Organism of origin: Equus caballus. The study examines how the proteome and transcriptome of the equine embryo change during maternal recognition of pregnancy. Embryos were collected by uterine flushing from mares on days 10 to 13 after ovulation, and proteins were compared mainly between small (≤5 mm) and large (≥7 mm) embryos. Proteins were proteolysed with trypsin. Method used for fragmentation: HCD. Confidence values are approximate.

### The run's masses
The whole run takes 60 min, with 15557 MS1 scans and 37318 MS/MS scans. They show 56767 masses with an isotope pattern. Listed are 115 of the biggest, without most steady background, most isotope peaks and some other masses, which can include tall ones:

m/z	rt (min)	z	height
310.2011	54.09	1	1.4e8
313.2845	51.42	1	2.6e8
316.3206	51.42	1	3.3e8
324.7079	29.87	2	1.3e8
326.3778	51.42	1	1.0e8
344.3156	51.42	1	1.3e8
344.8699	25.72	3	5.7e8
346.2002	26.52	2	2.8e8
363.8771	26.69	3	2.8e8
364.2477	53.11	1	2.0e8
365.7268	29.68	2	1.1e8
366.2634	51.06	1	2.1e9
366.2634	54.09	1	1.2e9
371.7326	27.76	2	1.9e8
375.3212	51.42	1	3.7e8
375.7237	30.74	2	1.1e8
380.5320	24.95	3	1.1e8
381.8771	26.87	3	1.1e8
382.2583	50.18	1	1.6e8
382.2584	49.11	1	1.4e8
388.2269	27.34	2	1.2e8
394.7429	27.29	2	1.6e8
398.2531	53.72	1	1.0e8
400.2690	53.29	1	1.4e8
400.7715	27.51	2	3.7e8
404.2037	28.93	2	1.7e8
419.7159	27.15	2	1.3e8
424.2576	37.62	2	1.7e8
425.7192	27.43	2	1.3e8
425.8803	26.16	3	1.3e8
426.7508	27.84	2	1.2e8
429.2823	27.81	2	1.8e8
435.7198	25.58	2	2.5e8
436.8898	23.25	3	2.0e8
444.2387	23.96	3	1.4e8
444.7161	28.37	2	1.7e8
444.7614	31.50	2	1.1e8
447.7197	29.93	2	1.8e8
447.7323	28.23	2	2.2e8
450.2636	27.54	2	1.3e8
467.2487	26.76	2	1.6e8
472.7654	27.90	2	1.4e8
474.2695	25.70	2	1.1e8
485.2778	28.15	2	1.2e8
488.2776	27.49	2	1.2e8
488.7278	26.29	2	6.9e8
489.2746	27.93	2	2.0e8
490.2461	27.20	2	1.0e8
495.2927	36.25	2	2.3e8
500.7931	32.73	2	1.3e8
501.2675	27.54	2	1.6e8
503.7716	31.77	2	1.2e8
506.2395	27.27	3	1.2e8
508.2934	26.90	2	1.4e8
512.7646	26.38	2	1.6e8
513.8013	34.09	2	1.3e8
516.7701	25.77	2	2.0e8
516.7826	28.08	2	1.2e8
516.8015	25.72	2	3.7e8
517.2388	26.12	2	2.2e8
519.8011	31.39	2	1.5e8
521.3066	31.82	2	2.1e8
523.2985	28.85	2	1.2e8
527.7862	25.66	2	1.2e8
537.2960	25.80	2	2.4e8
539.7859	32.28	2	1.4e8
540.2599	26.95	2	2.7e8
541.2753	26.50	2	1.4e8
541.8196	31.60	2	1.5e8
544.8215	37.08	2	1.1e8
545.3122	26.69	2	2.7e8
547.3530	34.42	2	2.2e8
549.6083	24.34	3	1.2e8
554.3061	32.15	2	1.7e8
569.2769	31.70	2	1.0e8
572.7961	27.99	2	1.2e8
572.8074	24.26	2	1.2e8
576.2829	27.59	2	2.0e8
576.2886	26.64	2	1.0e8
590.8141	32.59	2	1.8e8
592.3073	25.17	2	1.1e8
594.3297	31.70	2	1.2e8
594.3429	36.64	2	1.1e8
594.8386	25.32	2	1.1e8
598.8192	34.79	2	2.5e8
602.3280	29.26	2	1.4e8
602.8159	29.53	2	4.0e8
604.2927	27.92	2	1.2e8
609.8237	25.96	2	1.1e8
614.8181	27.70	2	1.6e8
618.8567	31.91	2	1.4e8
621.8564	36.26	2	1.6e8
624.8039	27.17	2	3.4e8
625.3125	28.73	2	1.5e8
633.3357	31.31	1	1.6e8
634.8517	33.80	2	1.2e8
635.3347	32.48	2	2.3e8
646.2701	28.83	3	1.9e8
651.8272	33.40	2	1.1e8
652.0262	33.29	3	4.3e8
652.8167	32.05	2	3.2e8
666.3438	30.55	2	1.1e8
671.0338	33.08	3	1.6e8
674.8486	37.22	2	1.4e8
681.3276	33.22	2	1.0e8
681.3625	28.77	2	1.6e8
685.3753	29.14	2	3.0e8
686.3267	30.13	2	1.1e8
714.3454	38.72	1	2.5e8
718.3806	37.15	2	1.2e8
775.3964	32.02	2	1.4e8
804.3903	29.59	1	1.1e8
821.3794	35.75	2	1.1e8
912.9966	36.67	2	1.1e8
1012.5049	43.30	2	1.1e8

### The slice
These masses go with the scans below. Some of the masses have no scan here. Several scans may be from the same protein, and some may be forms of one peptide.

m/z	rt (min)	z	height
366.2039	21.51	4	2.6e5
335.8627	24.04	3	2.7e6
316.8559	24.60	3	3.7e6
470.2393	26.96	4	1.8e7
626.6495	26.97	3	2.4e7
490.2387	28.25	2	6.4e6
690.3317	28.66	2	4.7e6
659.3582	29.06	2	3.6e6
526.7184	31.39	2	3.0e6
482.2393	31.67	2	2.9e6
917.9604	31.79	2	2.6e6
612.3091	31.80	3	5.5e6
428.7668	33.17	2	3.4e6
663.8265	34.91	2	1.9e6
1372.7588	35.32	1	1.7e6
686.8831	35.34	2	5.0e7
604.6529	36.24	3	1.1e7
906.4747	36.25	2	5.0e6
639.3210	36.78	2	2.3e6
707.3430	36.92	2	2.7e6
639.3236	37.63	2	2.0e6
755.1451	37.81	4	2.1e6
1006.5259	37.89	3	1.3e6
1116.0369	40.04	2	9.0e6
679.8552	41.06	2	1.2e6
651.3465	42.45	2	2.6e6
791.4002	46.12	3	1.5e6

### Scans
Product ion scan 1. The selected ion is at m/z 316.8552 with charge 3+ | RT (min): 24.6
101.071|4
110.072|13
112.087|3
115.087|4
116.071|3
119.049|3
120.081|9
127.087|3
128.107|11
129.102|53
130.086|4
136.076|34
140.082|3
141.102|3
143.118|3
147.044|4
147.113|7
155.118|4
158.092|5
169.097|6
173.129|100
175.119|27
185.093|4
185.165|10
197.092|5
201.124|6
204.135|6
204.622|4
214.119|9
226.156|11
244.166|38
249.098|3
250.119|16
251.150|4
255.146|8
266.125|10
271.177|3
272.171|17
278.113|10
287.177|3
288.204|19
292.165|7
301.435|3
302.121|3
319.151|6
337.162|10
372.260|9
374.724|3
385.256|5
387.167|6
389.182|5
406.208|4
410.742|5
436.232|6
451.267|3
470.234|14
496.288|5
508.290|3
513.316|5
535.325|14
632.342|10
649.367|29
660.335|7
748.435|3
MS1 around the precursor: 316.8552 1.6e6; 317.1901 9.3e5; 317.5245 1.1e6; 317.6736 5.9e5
Plausible peptides:
* SIVNYKPK (confidence 99%)
From: F-actin cross-linking protein (ACTN1, A0A5F5PNM3)
Fragment assignments:
129.102: y1-H2O
130.086: y1-NH3
136.076: immonium Y
147.113: y1
173.129: a2
201.124: b2
226.156: y2-H2O
244.166: y2
372.260: y3
374.724: y6²⁺
406.208: int. NYK
535.325: y4
632.342: y5-NH3
649.367: y5
748.435: y6

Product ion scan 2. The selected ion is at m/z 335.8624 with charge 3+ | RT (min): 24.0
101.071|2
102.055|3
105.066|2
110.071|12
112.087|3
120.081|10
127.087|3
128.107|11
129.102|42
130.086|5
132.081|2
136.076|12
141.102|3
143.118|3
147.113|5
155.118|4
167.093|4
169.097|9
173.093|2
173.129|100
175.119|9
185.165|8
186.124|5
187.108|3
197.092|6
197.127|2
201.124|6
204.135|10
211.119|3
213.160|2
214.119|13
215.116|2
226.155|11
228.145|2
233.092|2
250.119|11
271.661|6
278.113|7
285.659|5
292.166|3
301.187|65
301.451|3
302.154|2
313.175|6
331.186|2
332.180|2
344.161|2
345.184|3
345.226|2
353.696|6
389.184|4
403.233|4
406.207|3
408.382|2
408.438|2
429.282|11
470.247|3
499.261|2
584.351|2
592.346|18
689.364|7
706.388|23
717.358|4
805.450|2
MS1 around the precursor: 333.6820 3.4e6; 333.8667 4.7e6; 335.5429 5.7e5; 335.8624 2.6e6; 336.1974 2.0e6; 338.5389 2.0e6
Plausible peptides:
* SIVNYK[Carbamidomethyl]PK (confidence 35%)
* SIVNYKPK[Carbamidomethyl] (confidence 30%)
* none of these (confidence 35%)
Same sequence; the site is what is uncertain.
From: F-actin cross-linking protein (ACTN1, A0A5F5PNM3), if the peptide is right
Fragment assignments for the leading candidate:
129.102: y1-H2O
130.086: y1-NH3
136.076: immonium Y
147.113: y1
173.129: a2
201.124: b2
226.155: y2-H2O
345.184: y5-NH3²⁺
353.696: y5²⁺
403.233: y6²⁺
429.282: y3
592.346: y4
689.364: y5-NH3
706.388: y5
805.450: y6

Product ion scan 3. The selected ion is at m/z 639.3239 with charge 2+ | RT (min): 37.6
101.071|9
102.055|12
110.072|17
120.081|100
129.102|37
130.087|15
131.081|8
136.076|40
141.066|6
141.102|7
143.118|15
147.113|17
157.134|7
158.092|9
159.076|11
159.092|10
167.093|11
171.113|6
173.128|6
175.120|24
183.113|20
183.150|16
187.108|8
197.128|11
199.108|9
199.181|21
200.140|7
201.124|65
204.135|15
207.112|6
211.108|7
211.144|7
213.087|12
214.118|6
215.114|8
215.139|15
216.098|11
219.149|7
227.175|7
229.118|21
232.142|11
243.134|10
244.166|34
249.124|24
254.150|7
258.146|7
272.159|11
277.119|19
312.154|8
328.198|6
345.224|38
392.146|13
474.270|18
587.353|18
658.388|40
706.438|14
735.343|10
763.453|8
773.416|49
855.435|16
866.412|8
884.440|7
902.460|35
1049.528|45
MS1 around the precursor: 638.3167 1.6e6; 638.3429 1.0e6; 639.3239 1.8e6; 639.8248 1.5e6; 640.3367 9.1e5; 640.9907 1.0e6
Plausible peptides: unassigned

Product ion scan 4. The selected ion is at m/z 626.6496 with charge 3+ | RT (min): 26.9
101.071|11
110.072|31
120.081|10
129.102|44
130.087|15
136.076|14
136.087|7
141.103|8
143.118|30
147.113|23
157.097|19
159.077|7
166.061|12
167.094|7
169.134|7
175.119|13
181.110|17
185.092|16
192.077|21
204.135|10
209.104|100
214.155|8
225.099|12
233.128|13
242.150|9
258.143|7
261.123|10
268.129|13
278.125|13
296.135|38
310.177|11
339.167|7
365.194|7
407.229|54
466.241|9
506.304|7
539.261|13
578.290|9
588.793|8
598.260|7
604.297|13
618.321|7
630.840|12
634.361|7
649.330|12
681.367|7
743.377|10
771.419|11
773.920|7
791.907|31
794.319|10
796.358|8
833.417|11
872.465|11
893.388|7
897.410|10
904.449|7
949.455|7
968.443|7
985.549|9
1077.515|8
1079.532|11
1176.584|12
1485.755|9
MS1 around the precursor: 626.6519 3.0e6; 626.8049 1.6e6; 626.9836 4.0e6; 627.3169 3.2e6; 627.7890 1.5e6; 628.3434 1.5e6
Plausible peptides:
* AHSPPC[Carbamidomethyl]SGVLTHQVPYK (confidence 99%)
From: Di-N-acetylchitobiase (CTBS, F6TSN2)
Fragment assignments:
101.071: immonium Q
110.072: immonium H
129.102: y1-H2O
130.087: y1-NH3
136.076: immonium Y
147.113: y1
157.097: int. GV
181.110: a2
185.092: int. SP
209.104: b2
225.099: int. HS
233.128: int. PY-CO
261.123: int. PY
278.125: b3-H2O
296.135: b3
310.177: y2
365.194: int. HQV
407.229: y3
466.241: int. THQV
634.361: y5
743.377: y13²⁺
771.419: y6
791.907: y14²⁺
794.319: b8
872.465: y7
893.388: b9
985.549: y8
1485.755: y13

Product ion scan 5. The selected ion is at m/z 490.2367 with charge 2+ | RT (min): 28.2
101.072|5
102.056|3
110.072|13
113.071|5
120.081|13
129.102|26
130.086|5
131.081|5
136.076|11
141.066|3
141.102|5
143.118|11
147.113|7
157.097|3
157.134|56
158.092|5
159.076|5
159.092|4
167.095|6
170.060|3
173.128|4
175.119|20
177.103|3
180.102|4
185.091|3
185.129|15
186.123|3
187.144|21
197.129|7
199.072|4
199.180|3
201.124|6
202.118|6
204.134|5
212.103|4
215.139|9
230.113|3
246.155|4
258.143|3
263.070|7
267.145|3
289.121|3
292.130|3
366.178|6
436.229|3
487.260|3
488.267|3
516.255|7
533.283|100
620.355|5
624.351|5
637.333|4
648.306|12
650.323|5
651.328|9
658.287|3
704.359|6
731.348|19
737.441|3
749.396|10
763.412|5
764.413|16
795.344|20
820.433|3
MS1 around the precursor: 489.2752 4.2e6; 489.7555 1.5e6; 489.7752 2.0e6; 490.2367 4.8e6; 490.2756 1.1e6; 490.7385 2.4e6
Plausible peptides:
* AIM[Oxidation]DPNFR (confidence 99%)
From: Di-N-acetylchitobiase (CTBS, F6TSN2)
Fragment assignments:
120.081: immonium F
157.134: a2
158.092: y1-NH3
175.119: y1
185.129: b2
212.103: int. PN
263.070: int. M[Oxidation]D
267.145: y4²⁺
436.229: y3
516.255: y4-NH3
533.283: y4
648.306: y5
658.287: b6
731.348: y6-CH4SO
795.344: y6

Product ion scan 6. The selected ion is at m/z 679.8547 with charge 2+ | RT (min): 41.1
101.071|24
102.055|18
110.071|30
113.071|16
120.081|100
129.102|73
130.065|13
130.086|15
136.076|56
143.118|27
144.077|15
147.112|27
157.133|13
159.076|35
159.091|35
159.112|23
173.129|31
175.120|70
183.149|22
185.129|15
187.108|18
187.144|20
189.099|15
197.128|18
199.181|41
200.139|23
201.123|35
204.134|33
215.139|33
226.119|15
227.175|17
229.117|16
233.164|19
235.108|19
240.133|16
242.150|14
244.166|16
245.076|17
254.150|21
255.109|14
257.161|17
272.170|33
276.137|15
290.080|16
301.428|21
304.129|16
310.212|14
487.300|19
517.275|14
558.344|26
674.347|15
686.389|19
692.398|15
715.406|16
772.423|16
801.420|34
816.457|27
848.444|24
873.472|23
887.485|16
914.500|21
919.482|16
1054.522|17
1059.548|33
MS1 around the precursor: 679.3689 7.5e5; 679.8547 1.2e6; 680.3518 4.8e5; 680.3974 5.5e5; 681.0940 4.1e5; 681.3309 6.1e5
Plausible peptides:
* ELGWTAALGLD[Carbamidomethyl]R (confidence 35%)
* none of these (confidence 65%)
From: UDP-glucose 4-epimerase (GALE, F6SUZ2), if the peptide is right
Fragment assignments:
102.055: a1
159.091: immonium W
175.120: y1
215.139: a2
517.275: y4
772.423: y7
873.472: y8
1059.548: y9

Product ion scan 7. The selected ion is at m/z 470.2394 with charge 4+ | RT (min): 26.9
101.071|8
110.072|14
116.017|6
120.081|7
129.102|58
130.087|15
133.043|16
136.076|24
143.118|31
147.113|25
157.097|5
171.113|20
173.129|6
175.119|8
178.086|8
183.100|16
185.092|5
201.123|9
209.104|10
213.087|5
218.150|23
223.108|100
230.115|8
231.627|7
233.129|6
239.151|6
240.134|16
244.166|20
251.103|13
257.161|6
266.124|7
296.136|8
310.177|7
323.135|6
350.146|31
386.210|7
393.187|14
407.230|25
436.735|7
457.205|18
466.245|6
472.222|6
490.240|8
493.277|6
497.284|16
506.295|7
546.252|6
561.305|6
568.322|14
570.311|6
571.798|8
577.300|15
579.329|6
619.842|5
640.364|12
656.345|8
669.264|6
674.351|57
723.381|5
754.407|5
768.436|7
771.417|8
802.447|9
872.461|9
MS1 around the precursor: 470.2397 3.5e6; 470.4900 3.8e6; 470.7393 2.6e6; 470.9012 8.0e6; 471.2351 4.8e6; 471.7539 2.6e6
The same neutral mass as scan 4, at another charge and at about the same time. The peaks in common include scan 4's b2, b3, y1, y2, y3, y6 and y7.
Plausible peptides:
* AHSPPC[Carbamidomethyl]SGVLTHQVPYK (confidence 99%)
From: Di-N-acetylchitobiase (CTBS, F6TSN2)
Fragment assignments:
101.071: immonium Q
110.072: immonium H
129.102: y1-H2O
130.087: y1-NH3
133.043: immonium C(cam)
136.076: immonium Y
147.113: y1
209.104: b2
296.136: b3
310.177: y2
386.210: y6²⁺
393.187: b4
407.230: y3
436.735: y7²⁺
490.240: b5
493.277: y8²⁺
506.295: y4
771.417: y6
872.461: y7

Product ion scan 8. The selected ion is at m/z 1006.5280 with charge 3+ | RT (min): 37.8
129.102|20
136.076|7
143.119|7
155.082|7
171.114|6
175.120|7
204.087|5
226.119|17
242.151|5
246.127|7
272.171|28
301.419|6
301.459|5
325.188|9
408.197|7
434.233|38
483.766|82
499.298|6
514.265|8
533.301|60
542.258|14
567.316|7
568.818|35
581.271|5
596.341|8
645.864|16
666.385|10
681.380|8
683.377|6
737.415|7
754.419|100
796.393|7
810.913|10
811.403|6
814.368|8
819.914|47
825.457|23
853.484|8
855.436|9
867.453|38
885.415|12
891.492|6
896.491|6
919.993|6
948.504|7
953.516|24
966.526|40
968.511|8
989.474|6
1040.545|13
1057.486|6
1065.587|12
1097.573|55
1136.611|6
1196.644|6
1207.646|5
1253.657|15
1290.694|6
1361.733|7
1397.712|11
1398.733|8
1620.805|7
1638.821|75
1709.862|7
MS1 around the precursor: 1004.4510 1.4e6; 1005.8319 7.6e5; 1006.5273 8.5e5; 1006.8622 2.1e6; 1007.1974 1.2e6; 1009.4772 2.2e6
Plausible peptides:
* [Acetyl]-AASKPVEAAVVAATAPGSGSGVGSGAAPGTGGLPR (confidence 99%)
From: Mitochondrial import receptor subunit TOM70 (TOMM70, F6UZ00)
Fragment assignments:
143.119: int. AV-CO
155.082: int. PG
171.114: int. AV
175.120: y1
226.119: int. APG
242.151: int. AAV
272.171: y2
325.188: int. GGLP
434.233: b9²⁺
483.766: b10²⁺
499.298: y5
533.301: b11²⁺
567.316: int. PVEAAV
568.818: b12²⁺
596.341: b6
645.864: b14-H2O²⁺
681.380: b15-H2O²⁺
754.419: y8
810.913: y20-H2O²⁺
811.403: y20-NH3²⁺
819.914: y20²⁺
825.457: y9
855.436: y21²⁺
867.453: b9
896.491: y10
948.504: b10-H2O
953.516: y11
966.526: b10
1040.545: y12
1065.587: b11
1097.573: y13
1196.644: y14
1253.657: y15
1290.694: b14-H2O
1361.733: b15-H2O
1397.712: y17
1620.805: y20-H2O
1638.821: y20
1709.862: y21

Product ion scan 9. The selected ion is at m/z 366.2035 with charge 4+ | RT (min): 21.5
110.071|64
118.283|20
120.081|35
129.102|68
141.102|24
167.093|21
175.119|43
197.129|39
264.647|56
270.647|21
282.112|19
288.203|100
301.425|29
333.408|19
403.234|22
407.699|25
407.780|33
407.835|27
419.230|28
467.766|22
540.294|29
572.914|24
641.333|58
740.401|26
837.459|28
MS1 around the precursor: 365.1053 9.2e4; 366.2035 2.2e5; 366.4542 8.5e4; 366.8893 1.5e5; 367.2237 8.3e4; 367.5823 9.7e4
Plausible peptides:
* RKQDPPVTHDLR (confidence 99%)
From: DnaJ heat shock protein family (Hsp40) member B1 (DNAJB1, A0A9L0R2C2)
Fragment assignments:
110.071: immonium H
175.119: y1
197.129: int. PV
264.647: b4²⁺
270.647: y4²⁺
288.203: y2
403.234: y3
419.230: y7²⁺
467.766: y8²⁺
540.294: y4
641.333: y5
740.401: y6
837.459: y7

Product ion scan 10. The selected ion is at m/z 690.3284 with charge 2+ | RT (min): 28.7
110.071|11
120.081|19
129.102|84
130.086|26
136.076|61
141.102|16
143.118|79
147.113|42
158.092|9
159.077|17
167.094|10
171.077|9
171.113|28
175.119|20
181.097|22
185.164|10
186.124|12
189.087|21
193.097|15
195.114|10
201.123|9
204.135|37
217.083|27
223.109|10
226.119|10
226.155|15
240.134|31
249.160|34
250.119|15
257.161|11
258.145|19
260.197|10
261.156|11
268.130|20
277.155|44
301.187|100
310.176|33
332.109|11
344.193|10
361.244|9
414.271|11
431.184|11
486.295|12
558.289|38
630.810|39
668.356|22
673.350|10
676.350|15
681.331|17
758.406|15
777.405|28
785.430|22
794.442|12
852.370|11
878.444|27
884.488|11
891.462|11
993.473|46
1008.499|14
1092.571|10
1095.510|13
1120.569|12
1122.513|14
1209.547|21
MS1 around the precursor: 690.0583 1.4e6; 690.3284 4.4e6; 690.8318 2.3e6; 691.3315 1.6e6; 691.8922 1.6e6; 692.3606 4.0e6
Plausible peptides:
* GLSEDTTEE[Carbamidomethyl]TLK (confidence 35%)
* GLSEDTTE[Carbamidomethyl]ETLK (confidence 35%)
* none of these (confidence 30%)
Same sequence; the site is what is uncertain.
From: Nucleolin (NCL, F6X3K0), if the peptide is right
Fragment assignments for the leading candidate:
129.102: y1-H2O
130.086: y1-NH3
143.118: a2
147.113: y1
171.113: b2
240.134: b3-H2O
258.145: b3
260.197: y2
332.109: int. SED
361.244: y3
676.350: y5
681.331: p-H2O²⁺
777.405: y6
878.444: y7
993.473: y8
1122.513: y9
1209.547: y10

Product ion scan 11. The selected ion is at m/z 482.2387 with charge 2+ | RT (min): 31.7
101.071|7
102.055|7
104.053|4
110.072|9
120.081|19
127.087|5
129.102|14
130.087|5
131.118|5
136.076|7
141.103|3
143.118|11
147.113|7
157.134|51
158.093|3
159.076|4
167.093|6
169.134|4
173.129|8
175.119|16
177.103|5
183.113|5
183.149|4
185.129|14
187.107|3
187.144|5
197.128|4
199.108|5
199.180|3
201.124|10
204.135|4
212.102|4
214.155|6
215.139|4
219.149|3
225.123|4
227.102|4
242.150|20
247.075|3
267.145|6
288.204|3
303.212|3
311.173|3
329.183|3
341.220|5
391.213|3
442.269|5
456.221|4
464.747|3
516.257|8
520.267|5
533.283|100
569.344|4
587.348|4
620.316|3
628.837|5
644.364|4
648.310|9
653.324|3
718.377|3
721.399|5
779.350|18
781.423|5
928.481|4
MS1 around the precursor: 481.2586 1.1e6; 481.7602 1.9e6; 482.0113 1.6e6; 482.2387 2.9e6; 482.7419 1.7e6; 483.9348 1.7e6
Compared with scan 5, the neutral mass is about 16.00 Da lighter. Recurring here: that scan's b2, y1, y4, y4²⁺ and y5. Shifted by that mass: scan 5's y6 to 779.350.
Plausible peptides:
* AIMDPNFR (confidence 95%)
From: Di-N-acetylchitobiase (CTBS, F6TSN2)
Fragment assignments:
104.053: immonium M
120.081: immonium F
157.134: a2
158.093: y1-NH3
175.119: y1
185.129: b2
212.102: int. PN
247.075: int. MD
267.145: y4²⁺
516.257: y4-NH3
533.283: y4
648.310: y5
779.350: y6

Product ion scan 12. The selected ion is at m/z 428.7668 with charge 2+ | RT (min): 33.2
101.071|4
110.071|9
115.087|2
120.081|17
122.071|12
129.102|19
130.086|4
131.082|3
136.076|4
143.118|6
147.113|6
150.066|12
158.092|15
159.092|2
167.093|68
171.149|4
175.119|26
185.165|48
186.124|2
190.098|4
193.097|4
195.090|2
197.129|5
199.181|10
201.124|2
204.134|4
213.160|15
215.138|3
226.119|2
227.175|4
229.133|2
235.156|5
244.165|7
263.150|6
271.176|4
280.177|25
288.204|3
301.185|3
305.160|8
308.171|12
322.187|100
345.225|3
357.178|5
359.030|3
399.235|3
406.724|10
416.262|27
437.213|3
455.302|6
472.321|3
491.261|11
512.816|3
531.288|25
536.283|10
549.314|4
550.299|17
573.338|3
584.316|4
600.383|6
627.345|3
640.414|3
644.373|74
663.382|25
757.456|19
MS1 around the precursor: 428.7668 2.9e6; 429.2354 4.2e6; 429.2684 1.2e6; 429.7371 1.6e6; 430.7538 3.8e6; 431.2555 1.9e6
Plausible peptides:
* VLLDQLR (confidence 90%)
Fragment assignments:
101.071: immonium Q
158.092: y1-NH3
175.119: y1
185.165: a2
213.160: b2
271.176: y2-NH3
288.204: y2
357.178: int. LDQ
399.235: y3-NH3
416.262: y3
531.288: y4
627.345: y5-NH3
644.373: y5
757.456: y6

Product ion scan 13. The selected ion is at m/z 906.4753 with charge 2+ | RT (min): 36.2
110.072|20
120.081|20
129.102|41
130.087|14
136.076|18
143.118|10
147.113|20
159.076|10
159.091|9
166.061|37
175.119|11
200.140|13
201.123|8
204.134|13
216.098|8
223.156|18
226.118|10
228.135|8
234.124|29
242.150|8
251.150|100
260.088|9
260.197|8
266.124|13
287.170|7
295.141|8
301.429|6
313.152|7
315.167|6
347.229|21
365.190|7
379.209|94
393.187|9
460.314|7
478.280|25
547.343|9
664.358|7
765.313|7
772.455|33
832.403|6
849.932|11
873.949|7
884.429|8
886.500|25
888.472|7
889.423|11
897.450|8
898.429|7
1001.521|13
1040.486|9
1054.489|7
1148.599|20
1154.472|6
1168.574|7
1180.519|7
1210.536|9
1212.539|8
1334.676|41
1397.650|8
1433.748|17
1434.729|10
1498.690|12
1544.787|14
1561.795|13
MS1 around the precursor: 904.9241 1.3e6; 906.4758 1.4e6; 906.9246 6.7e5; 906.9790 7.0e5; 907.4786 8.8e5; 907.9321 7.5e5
Plausible peptides:
* IHQVWFDNPQSISLK (confidence 99%)
From: Di-N-acetylchitobiase (CTBS, F6TSN2)
Fragment assignments:
110.072: immonium H
120.081: immonium F
129.102: y1-H2O
130.087: y1-NH3
147.113: y1
159.091: immonium W
200.140: int. QV-CO
201.123: int. SI
216.098: int. QS
223.156: a2
226.118: int. PQ
228.135: int. QV
251.150: b2
260.197: y2
266.124: int. HQ
295.141: int. PQS-H2O
313.152: int. PQS
347.229: y3
365.190: int. HQV
379.209: b3
460.314: y4
478.280: b4
547.343: y5
664.358: b5
772.455: y7
849.932: y14²⁺
886.500: y8
1001.521: y9
1040.486: b8
1148.599: y10
1334.676: y11
1433.748: y12
1544.787: y13-NH3
1561.795: y13

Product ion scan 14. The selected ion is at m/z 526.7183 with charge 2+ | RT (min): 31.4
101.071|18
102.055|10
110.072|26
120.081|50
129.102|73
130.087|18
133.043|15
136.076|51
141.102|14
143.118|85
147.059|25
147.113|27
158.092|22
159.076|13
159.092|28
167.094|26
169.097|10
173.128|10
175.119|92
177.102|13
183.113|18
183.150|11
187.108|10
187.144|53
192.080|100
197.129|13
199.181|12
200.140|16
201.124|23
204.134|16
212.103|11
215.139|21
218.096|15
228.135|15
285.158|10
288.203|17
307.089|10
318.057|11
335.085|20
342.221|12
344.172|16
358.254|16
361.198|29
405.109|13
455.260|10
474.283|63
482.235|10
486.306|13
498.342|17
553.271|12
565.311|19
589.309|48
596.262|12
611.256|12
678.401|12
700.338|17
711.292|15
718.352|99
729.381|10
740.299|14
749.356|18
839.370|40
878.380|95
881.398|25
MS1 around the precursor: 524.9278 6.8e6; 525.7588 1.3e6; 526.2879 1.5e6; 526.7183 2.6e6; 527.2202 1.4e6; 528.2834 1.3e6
Plausible peptides:
* [Carbamyl]-MC[Carbamidomethyl]EDLWR (confidence 80%)
* none of these (confidence 20%)
From: UDP-glucose 4-epimerase (GALE, F6SUZ2), if the peptide is right
Fragment assignments:
102.055: immonium E
133.043: immonium C(cam)
147.059: a1
158.092: y1-NH3
159.092: immonium W
175.119: y1
307.089: a2
335.085: b2
344.172: y2-NH3
361.198: y2
405.109: int. C[Carbamidomethyl]ED
474.283: y3
589.309: y4
700.338: y5-H2O
718.352: y5
878.380: y6

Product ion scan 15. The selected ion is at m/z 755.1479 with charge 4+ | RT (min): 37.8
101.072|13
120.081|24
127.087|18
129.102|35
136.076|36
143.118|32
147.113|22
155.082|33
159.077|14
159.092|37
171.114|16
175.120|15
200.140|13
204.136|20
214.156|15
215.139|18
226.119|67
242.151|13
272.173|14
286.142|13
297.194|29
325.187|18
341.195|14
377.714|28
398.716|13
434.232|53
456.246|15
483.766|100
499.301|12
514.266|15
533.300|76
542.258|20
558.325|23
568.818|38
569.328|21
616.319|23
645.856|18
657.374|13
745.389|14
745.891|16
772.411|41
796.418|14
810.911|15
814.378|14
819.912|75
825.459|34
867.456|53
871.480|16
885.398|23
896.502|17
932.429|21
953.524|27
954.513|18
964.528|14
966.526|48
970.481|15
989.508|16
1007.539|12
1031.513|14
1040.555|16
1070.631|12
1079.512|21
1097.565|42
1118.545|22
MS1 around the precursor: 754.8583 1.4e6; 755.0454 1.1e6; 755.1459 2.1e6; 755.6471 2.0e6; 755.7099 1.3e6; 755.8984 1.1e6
Same neutral mass as scan 8, at another charge and at about the same time. The peaks in common include that scan's y2, y5, y9, y10, y11, y12, y13 and y20²⁺.
Plausible peptides:
* [Acetyl]-AASKPVEAAVVAATAPGSGSGVGSGAAPGTGGLPR (confidence 90%)
From: Mitochondrial import receptor subunit TOM70 (TOMM70, F6UZ00)
Fragment assignments:
127.087: int. PG-CO
143.118: int. AV-CO
155.082: int. PG
159.077: int. AS
171.114: int. AV
175.120: y1
226.119: int. APG
242.151: int. AAV
272.173: y2
325.187: int. GGLP
377.714: y8²⁺
398.716: b8²⁺
434.232: b9²⁺
483.766: b10²⁺
499.301: y5
533.300: b11²⁺
568.818: b12²⁺
645.856: b14-H2O²⁺
657.374: y7
796.418: b8
810.911: y20-H2O²⁺
819.912: y20²⁺
825.459: y9
867.456: b9
896.502: y10
953.524: y11
966.526: b10
989.508: b23²⁺
1040.555: y12
1097.565: y13

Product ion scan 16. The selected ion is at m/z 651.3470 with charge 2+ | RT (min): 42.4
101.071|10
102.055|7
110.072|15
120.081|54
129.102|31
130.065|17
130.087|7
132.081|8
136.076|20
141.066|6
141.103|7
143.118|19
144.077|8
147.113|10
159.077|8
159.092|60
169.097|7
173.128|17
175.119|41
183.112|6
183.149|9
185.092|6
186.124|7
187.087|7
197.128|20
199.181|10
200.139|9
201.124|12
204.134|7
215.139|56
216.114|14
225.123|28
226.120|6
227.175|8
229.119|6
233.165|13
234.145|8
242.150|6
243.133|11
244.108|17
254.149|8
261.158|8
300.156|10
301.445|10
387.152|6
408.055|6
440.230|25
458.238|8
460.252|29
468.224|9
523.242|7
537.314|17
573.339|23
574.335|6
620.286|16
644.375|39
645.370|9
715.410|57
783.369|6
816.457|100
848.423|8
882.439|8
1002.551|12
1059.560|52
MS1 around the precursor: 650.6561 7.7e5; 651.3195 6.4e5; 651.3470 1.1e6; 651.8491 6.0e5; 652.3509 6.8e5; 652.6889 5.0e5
Plausible peptides:
* ELGWTAALGLDR (confidence 99%)
From: UDP-glucose 4-epimerase (GALE, F6SUZ2)
Fragment assignments:
102.055: a1
159.092: immonium W
175.119: y1
201.124: int. LD-CO
215.139: a2
216.114: int. GW-CO
225.123: b2-H2O
229.119: int. LD
242.150: int. ALG
243.133: b2
244.108: int. GW
300.156: b3
458.238: int. LGWT
460.252: y4
468.224: b4-H2O
573.339: y5
644.375: y6
715.410: y7
816.457: y8
1059.560: y10

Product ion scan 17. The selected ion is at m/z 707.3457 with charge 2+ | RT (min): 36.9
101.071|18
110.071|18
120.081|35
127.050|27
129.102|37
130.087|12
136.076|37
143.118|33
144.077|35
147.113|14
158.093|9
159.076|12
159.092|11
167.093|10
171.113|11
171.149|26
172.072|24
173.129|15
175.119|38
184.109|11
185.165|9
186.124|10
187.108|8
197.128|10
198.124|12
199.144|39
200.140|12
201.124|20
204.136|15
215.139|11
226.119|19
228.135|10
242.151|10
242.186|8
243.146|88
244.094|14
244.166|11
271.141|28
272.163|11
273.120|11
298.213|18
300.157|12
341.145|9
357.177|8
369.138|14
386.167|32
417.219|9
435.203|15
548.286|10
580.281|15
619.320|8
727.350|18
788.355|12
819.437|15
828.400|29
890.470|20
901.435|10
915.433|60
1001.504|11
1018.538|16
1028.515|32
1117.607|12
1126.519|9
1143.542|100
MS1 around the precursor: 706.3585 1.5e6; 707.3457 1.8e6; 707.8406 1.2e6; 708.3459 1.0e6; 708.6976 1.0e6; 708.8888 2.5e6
Plausible peptides:
* [Carbamidomethyl]-NVDLSTFYQNR (confidence 85%)
* none of these (confidence 15%)
From: Mitochondrial import receptor subunit TOM70 (TOMM70, F6UZ00)
Fragment assignments:
101.071: immonium Q
120.081: immonium F
136.076: immonium Y
144.077: a1
158.093: y1-NH3
172.072: b1
173.129: int. LS-CO
175.119: y1
201.124: int. LS
243.146: a2
271.141: b2
369.138: b3-NH3
386.167: b3
417.219: y3
580.281: y4
727.350: y5
828.400: y6
915.433: y7
1028.515: y8
1126.519: y9-NH3
1143.542: y9

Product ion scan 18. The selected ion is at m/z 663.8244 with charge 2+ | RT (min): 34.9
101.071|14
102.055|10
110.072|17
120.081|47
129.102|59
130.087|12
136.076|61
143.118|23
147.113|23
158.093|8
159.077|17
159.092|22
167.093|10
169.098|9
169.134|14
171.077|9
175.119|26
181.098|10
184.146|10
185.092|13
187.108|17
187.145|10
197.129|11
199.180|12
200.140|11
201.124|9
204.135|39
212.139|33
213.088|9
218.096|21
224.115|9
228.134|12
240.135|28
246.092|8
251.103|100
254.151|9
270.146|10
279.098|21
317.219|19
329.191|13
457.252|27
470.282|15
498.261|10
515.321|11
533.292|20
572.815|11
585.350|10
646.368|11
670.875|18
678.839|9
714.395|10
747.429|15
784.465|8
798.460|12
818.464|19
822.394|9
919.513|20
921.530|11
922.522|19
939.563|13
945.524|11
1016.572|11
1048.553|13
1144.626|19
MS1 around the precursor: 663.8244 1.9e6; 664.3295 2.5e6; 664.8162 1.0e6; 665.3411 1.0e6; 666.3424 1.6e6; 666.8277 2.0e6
Plausible peptides:
* DYETATLSE[Carbamidomethyl]IK (confidence 35%)
* DYETATLSEIK[Carbamidomethyl] (confidence 10%)
* none of these (confidence 55%)
Same sequence; the site is what is uncertain.
From: F-actin cross-linking protein (ACTN1, A0A5F5PNM3), if the peptide is right
Fragment assignments for the leading candidate:
102.055: immonium E
129.102: y1-H2O
130.087: y1-NH3
136.076: immonium Y
147.113: y1
251.103: a2
279.098: b2
533.292: y4
747.429: y6
818.464: y7
919.513: y8
1048.553: y9

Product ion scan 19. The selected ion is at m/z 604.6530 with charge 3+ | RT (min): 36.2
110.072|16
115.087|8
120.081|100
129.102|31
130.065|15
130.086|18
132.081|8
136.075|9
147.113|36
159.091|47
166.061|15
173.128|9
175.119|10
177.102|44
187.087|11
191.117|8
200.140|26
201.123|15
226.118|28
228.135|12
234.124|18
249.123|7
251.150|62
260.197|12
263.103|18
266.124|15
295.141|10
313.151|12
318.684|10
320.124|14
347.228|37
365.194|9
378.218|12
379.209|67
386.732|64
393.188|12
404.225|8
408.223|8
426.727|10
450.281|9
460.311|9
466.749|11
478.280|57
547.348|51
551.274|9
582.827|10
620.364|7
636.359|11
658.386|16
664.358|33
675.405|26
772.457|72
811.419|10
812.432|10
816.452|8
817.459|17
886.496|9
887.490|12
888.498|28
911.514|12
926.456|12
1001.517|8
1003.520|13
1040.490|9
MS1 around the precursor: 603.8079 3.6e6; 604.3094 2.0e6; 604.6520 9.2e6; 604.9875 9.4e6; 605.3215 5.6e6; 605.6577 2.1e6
The same neutral mass as scan 13, at another charge and at about the same time. The peaks in common include that scan's y1, y2, y3, y4, y5, y7, y8 and y9.
Plausible peptides:
* IHQVWFDNPQSISLK (confidence 99%)
From: Di-N-acetylchitobiase (CTBS, F6TSN2)
Fragment assignments:
110.072: immonium H
120.081: immonium F
129.102: y1-H2O
130.086: y1-NH3
147.113: y1
159.091: immonium W
173.128: int. SI-CO
200.140: int. QV-CO
201.123: int. SI
226.118: int. PQ
228.135: int. QV
251.150: b2
260.197: y2
263.103: int. FD
266.124: int. HQ
295.141: int. PQS-H2O
313.151: int. PQS
347.228: y3
365.194: int. HQV
378.218: y7-NH3²⁺
379.209: b3
386.732: y7²⁺
450.281: a4
460.311: y4
478.280: b4
547.348: y5
551.274: int. HQVW
636.359: a5
658.386: y6-NH3
664.358: b5
675.405: y6
772.457: y7
811.419: b6
886.496: y8
926.456: b7
1001.517: y9
1040.490: b8

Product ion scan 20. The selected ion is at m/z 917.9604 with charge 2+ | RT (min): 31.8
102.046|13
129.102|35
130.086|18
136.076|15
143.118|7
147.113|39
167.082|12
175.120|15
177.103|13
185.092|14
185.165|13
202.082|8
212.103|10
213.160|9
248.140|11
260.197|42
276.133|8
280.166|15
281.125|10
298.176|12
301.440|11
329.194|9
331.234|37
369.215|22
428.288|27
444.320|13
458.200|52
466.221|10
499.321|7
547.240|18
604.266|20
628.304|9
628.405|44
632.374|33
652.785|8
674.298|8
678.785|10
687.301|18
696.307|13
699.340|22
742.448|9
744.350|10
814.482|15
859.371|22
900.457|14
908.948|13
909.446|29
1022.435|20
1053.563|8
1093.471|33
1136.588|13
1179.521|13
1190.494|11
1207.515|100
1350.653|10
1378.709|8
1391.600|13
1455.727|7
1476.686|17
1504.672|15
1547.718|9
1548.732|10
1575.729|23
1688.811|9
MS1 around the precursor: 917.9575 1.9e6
Plausible peptides:
* REGDVAAC[Carbamidomethyl]YANPSLALK (confidence 99%)
From: UDP-glucose 4-epimerase (GALE, F6SUZ2)
Fragment assignments:
129.102: y1-H2O
130.086: y1-NH3
136.076: immonium Y
147.113: y1
167.082: int. PS-H2O
185.092: int. PS
212.103: int. NP
260.197: y2
280.166: int. PSL-H2O
298.176: int. PSL
331.234: y3
369.215: int. PSLA
444.320: y4
458.200: b4
547.240: b10²⁺
604.266: b11²⁺
628.304: b6
628.405: y6
652.785: b12²⁺
687.301: b13-H2O²⁺
696.307: b13²⁺
699.340: b7
742.448: y7
859.371: b8
908.948: p-H2O²⁺
909.446: p-NH3²⁺
1022.435: b9
1093.471: b10
1136.588: y10
1179.521: a11
1190.494: b11-NH3
1207.515: b11
1391.600: b13
1476.686: a14
1504.672: b14
1547.718: a15
1548.732: a15 M+1
1575.729: b15
1688.811: b16

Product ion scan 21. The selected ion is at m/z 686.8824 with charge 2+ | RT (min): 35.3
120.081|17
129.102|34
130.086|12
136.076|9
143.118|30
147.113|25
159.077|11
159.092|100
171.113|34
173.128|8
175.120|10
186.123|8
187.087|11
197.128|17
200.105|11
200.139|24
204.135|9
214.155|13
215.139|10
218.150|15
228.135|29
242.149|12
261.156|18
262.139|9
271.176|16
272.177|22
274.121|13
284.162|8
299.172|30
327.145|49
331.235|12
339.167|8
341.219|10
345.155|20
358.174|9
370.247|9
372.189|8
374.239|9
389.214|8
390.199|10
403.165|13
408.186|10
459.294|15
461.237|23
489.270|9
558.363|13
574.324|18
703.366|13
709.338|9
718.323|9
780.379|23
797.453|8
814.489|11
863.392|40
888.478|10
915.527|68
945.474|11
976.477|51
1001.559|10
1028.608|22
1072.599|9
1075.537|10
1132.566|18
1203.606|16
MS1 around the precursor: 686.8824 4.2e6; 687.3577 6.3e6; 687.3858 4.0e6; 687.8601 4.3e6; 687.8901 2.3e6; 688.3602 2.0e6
Plausible peptides:
* ASWITQQVQLAK (confidence 99%)
From: Di-N-acetylchitobiase (CTBS, F6TSN2)
Fragment assignments:
129.102: y1-H2O
130.086: y1-NH3
147.113: y1
159.077: b2
159.092: immonium W
200.139: y2-H2O
218.150: y2
327.145: b3-H2O
331.235: y3
341.219: int. VQL
345.155: b3
358.174: int. TQQ
459.294: y4
558.363: y5
797.453: y7-NH3
814.489: y7
915.527: y8
1028.608: y9
Probably mixed in: VAAGVLC[Carbamidomethyl]ELAQDK (2+, m/z 687.36): b2 171.113, b3 242.149, y2 262.139, b4 299.172, y3 390.199, y4 461.237, y5 574.324, y6 703.366, y7 863.392, y8 976.477, y10 1132.566, y11 1203.606

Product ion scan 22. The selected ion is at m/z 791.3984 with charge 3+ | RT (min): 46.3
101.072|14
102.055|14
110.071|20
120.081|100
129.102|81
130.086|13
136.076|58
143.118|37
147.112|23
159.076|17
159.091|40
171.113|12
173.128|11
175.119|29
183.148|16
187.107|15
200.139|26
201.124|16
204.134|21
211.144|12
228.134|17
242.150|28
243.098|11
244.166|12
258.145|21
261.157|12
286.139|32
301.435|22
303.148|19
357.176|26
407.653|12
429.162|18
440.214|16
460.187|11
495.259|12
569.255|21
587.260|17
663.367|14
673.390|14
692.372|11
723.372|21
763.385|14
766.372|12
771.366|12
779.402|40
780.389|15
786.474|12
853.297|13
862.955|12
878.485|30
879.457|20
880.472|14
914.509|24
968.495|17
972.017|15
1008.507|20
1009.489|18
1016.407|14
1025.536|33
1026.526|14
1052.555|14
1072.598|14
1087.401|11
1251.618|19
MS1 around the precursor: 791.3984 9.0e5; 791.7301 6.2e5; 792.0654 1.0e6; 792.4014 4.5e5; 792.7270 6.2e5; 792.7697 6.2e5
Plausible peptides:
* [Carbamidomethyl]-VEATEPTTSFNLFVGNLNFSK (confidence 30%)
* VE[Carbamidomethyl]ATEPTTSFNLFVGNLNFSK (confidence 10%)
* none of these (confidence 60%)
Same sequence; the site is what is uncertain.
From: Nucleolin (NCL, F6X3K0), if the peptide is right
Fragment assignments for the leading candidate:
102.055: immonium E
120.081: immonium F
129.102: a1
130.086: y1-NH3
147.112: y1
258.145: a2
286.139: b2
357.176: b3
440.214: b4-H2O
495.259: y4
569.255: b5-H2O
587.260: b5
779.402: y7
1008.507: y18²⁺
1025.536: y9

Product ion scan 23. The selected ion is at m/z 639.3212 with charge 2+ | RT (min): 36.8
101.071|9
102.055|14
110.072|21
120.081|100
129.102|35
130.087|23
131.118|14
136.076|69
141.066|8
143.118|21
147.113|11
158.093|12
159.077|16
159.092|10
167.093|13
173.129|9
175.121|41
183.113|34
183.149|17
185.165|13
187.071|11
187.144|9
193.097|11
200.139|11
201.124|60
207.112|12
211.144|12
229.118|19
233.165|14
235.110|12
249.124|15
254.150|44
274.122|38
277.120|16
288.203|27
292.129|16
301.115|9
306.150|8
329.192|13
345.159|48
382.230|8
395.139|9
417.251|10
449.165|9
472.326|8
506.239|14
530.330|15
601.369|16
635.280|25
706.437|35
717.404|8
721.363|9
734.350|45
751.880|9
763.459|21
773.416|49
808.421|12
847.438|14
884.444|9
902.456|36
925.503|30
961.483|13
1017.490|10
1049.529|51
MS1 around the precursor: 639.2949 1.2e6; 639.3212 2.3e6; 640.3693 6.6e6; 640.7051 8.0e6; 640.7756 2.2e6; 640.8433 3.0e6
Plausible peptides:
* EVFED[Carbamidomethyl]ALEIR (confidence 75%)
* none of these (confidence 25%)
From: Nucleolin (NCL, F6X3K0), if the peptide is right
Fragment assignments:
102.055: a1
120.081: immonium F
158.093: y1-NH3
175.121: y1
201.124: a2
229.118: b2
288.203: y2
417.251: y3
449.165: int. FED[Carbamidomethyl]
530.330: y4
601.369: y5
773.416: y6
884.444: y7-H2O
902.456: y7
1049.529: y8

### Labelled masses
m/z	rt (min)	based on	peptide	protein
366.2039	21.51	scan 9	RKQDPPVTHDLR	DNAJB1
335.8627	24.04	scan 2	SIVNYK[Carbamidomethyl]PK (only a guess)	ACTN1, if the peptide is right
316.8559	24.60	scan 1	SIVNYKPK	ACTN1
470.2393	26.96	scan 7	AHSPPC[Carbamidomethyl]SGVLTHQVPYK	CTBS
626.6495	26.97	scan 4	AHSPPC[Carbamidomethyl]SGVLTHQVPYK	CTBS
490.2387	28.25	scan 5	AIM[Oxidation]DPNFR	CTBS
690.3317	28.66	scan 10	GLSEDTTEE[Carbamidomethyl]TLK (only a guess)	NCL, if the peptide is right
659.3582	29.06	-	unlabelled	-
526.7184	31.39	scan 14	[Carbamyl]-MC[Carbamidomethyl]EDLWR (uncertain)	GALE, if the peptide is right
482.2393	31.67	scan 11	AIMDPNFR	CTBS
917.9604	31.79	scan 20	REGDVAAC[Carbamidomethyl]YANPSLALK	GALE
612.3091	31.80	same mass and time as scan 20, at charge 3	REGDVAAC[Carbamidomethyl]YANPSLALK	GALE
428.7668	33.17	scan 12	VLLDQLR	-
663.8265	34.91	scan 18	DYETATLSE[Carbamidomethyl]IK (only a guess)	ACTN1, if the peptide is right
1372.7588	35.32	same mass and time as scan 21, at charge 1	ASWITQQVQLAK	CTBS
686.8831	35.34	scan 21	ASWITQQVQLAK	CTBS
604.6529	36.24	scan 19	IHQVWFDNPQSISLK	CTBS
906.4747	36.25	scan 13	IHQVWFDNPQSISLK	CTBS
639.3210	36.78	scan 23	EVFED[Carbamidomethyl]ALEIR (uncertain)	NCL, if the peptide is right
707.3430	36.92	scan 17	[Carbamidomethyl]-NVDLSTFYQNR	TOMM70
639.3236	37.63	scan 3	unlabelled	-
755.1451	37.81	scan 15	[Acetyl]-AASKPVEAAVVAATAPGSGSGVGSGAAPGTGGLPR	TOMM70
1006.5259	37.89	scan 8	[Acetyl]-AASKPVEAAVVAATAPGSGSGVGSGAAPGTGGLPR	TOMM70
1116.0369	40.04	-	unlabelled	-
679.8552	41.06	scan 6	ELGWTAALGLD[Carbamidomethyl]R (only a guess)	GALE, if the peptide is right
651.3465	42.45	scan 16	ELGWTAALGLDR	GALE
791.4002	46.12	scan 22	[Carbamidomethyl]-VEATEPTTSFNLFVGNLNFSK (only a guess)	NCL, if the peptide is right

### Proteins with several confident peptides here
- Scans 4, 5, 7, 11, 13, 19 and 21: 4 peptides of Di-N-acetylchitobiase (CTBS, F6TSN2). These scans cover residues 111-130, 272-288 and 321-335 of its 378 residues.
- Scans 8, 15 and 17: 2 peptides of Mitochondrial import receptor subunit TOM70 (TOMM70, F6UZ00). These scans cover residues 2-36 and 147-157 of its 606 residues.
- Scans 16 and 20: 2 peptides of UDP-glucose 4-epimerase (GALE, F6SUZ2). These scans cover residues 300-328 of its 348 residues. Scans 6 and 14 may belong here too.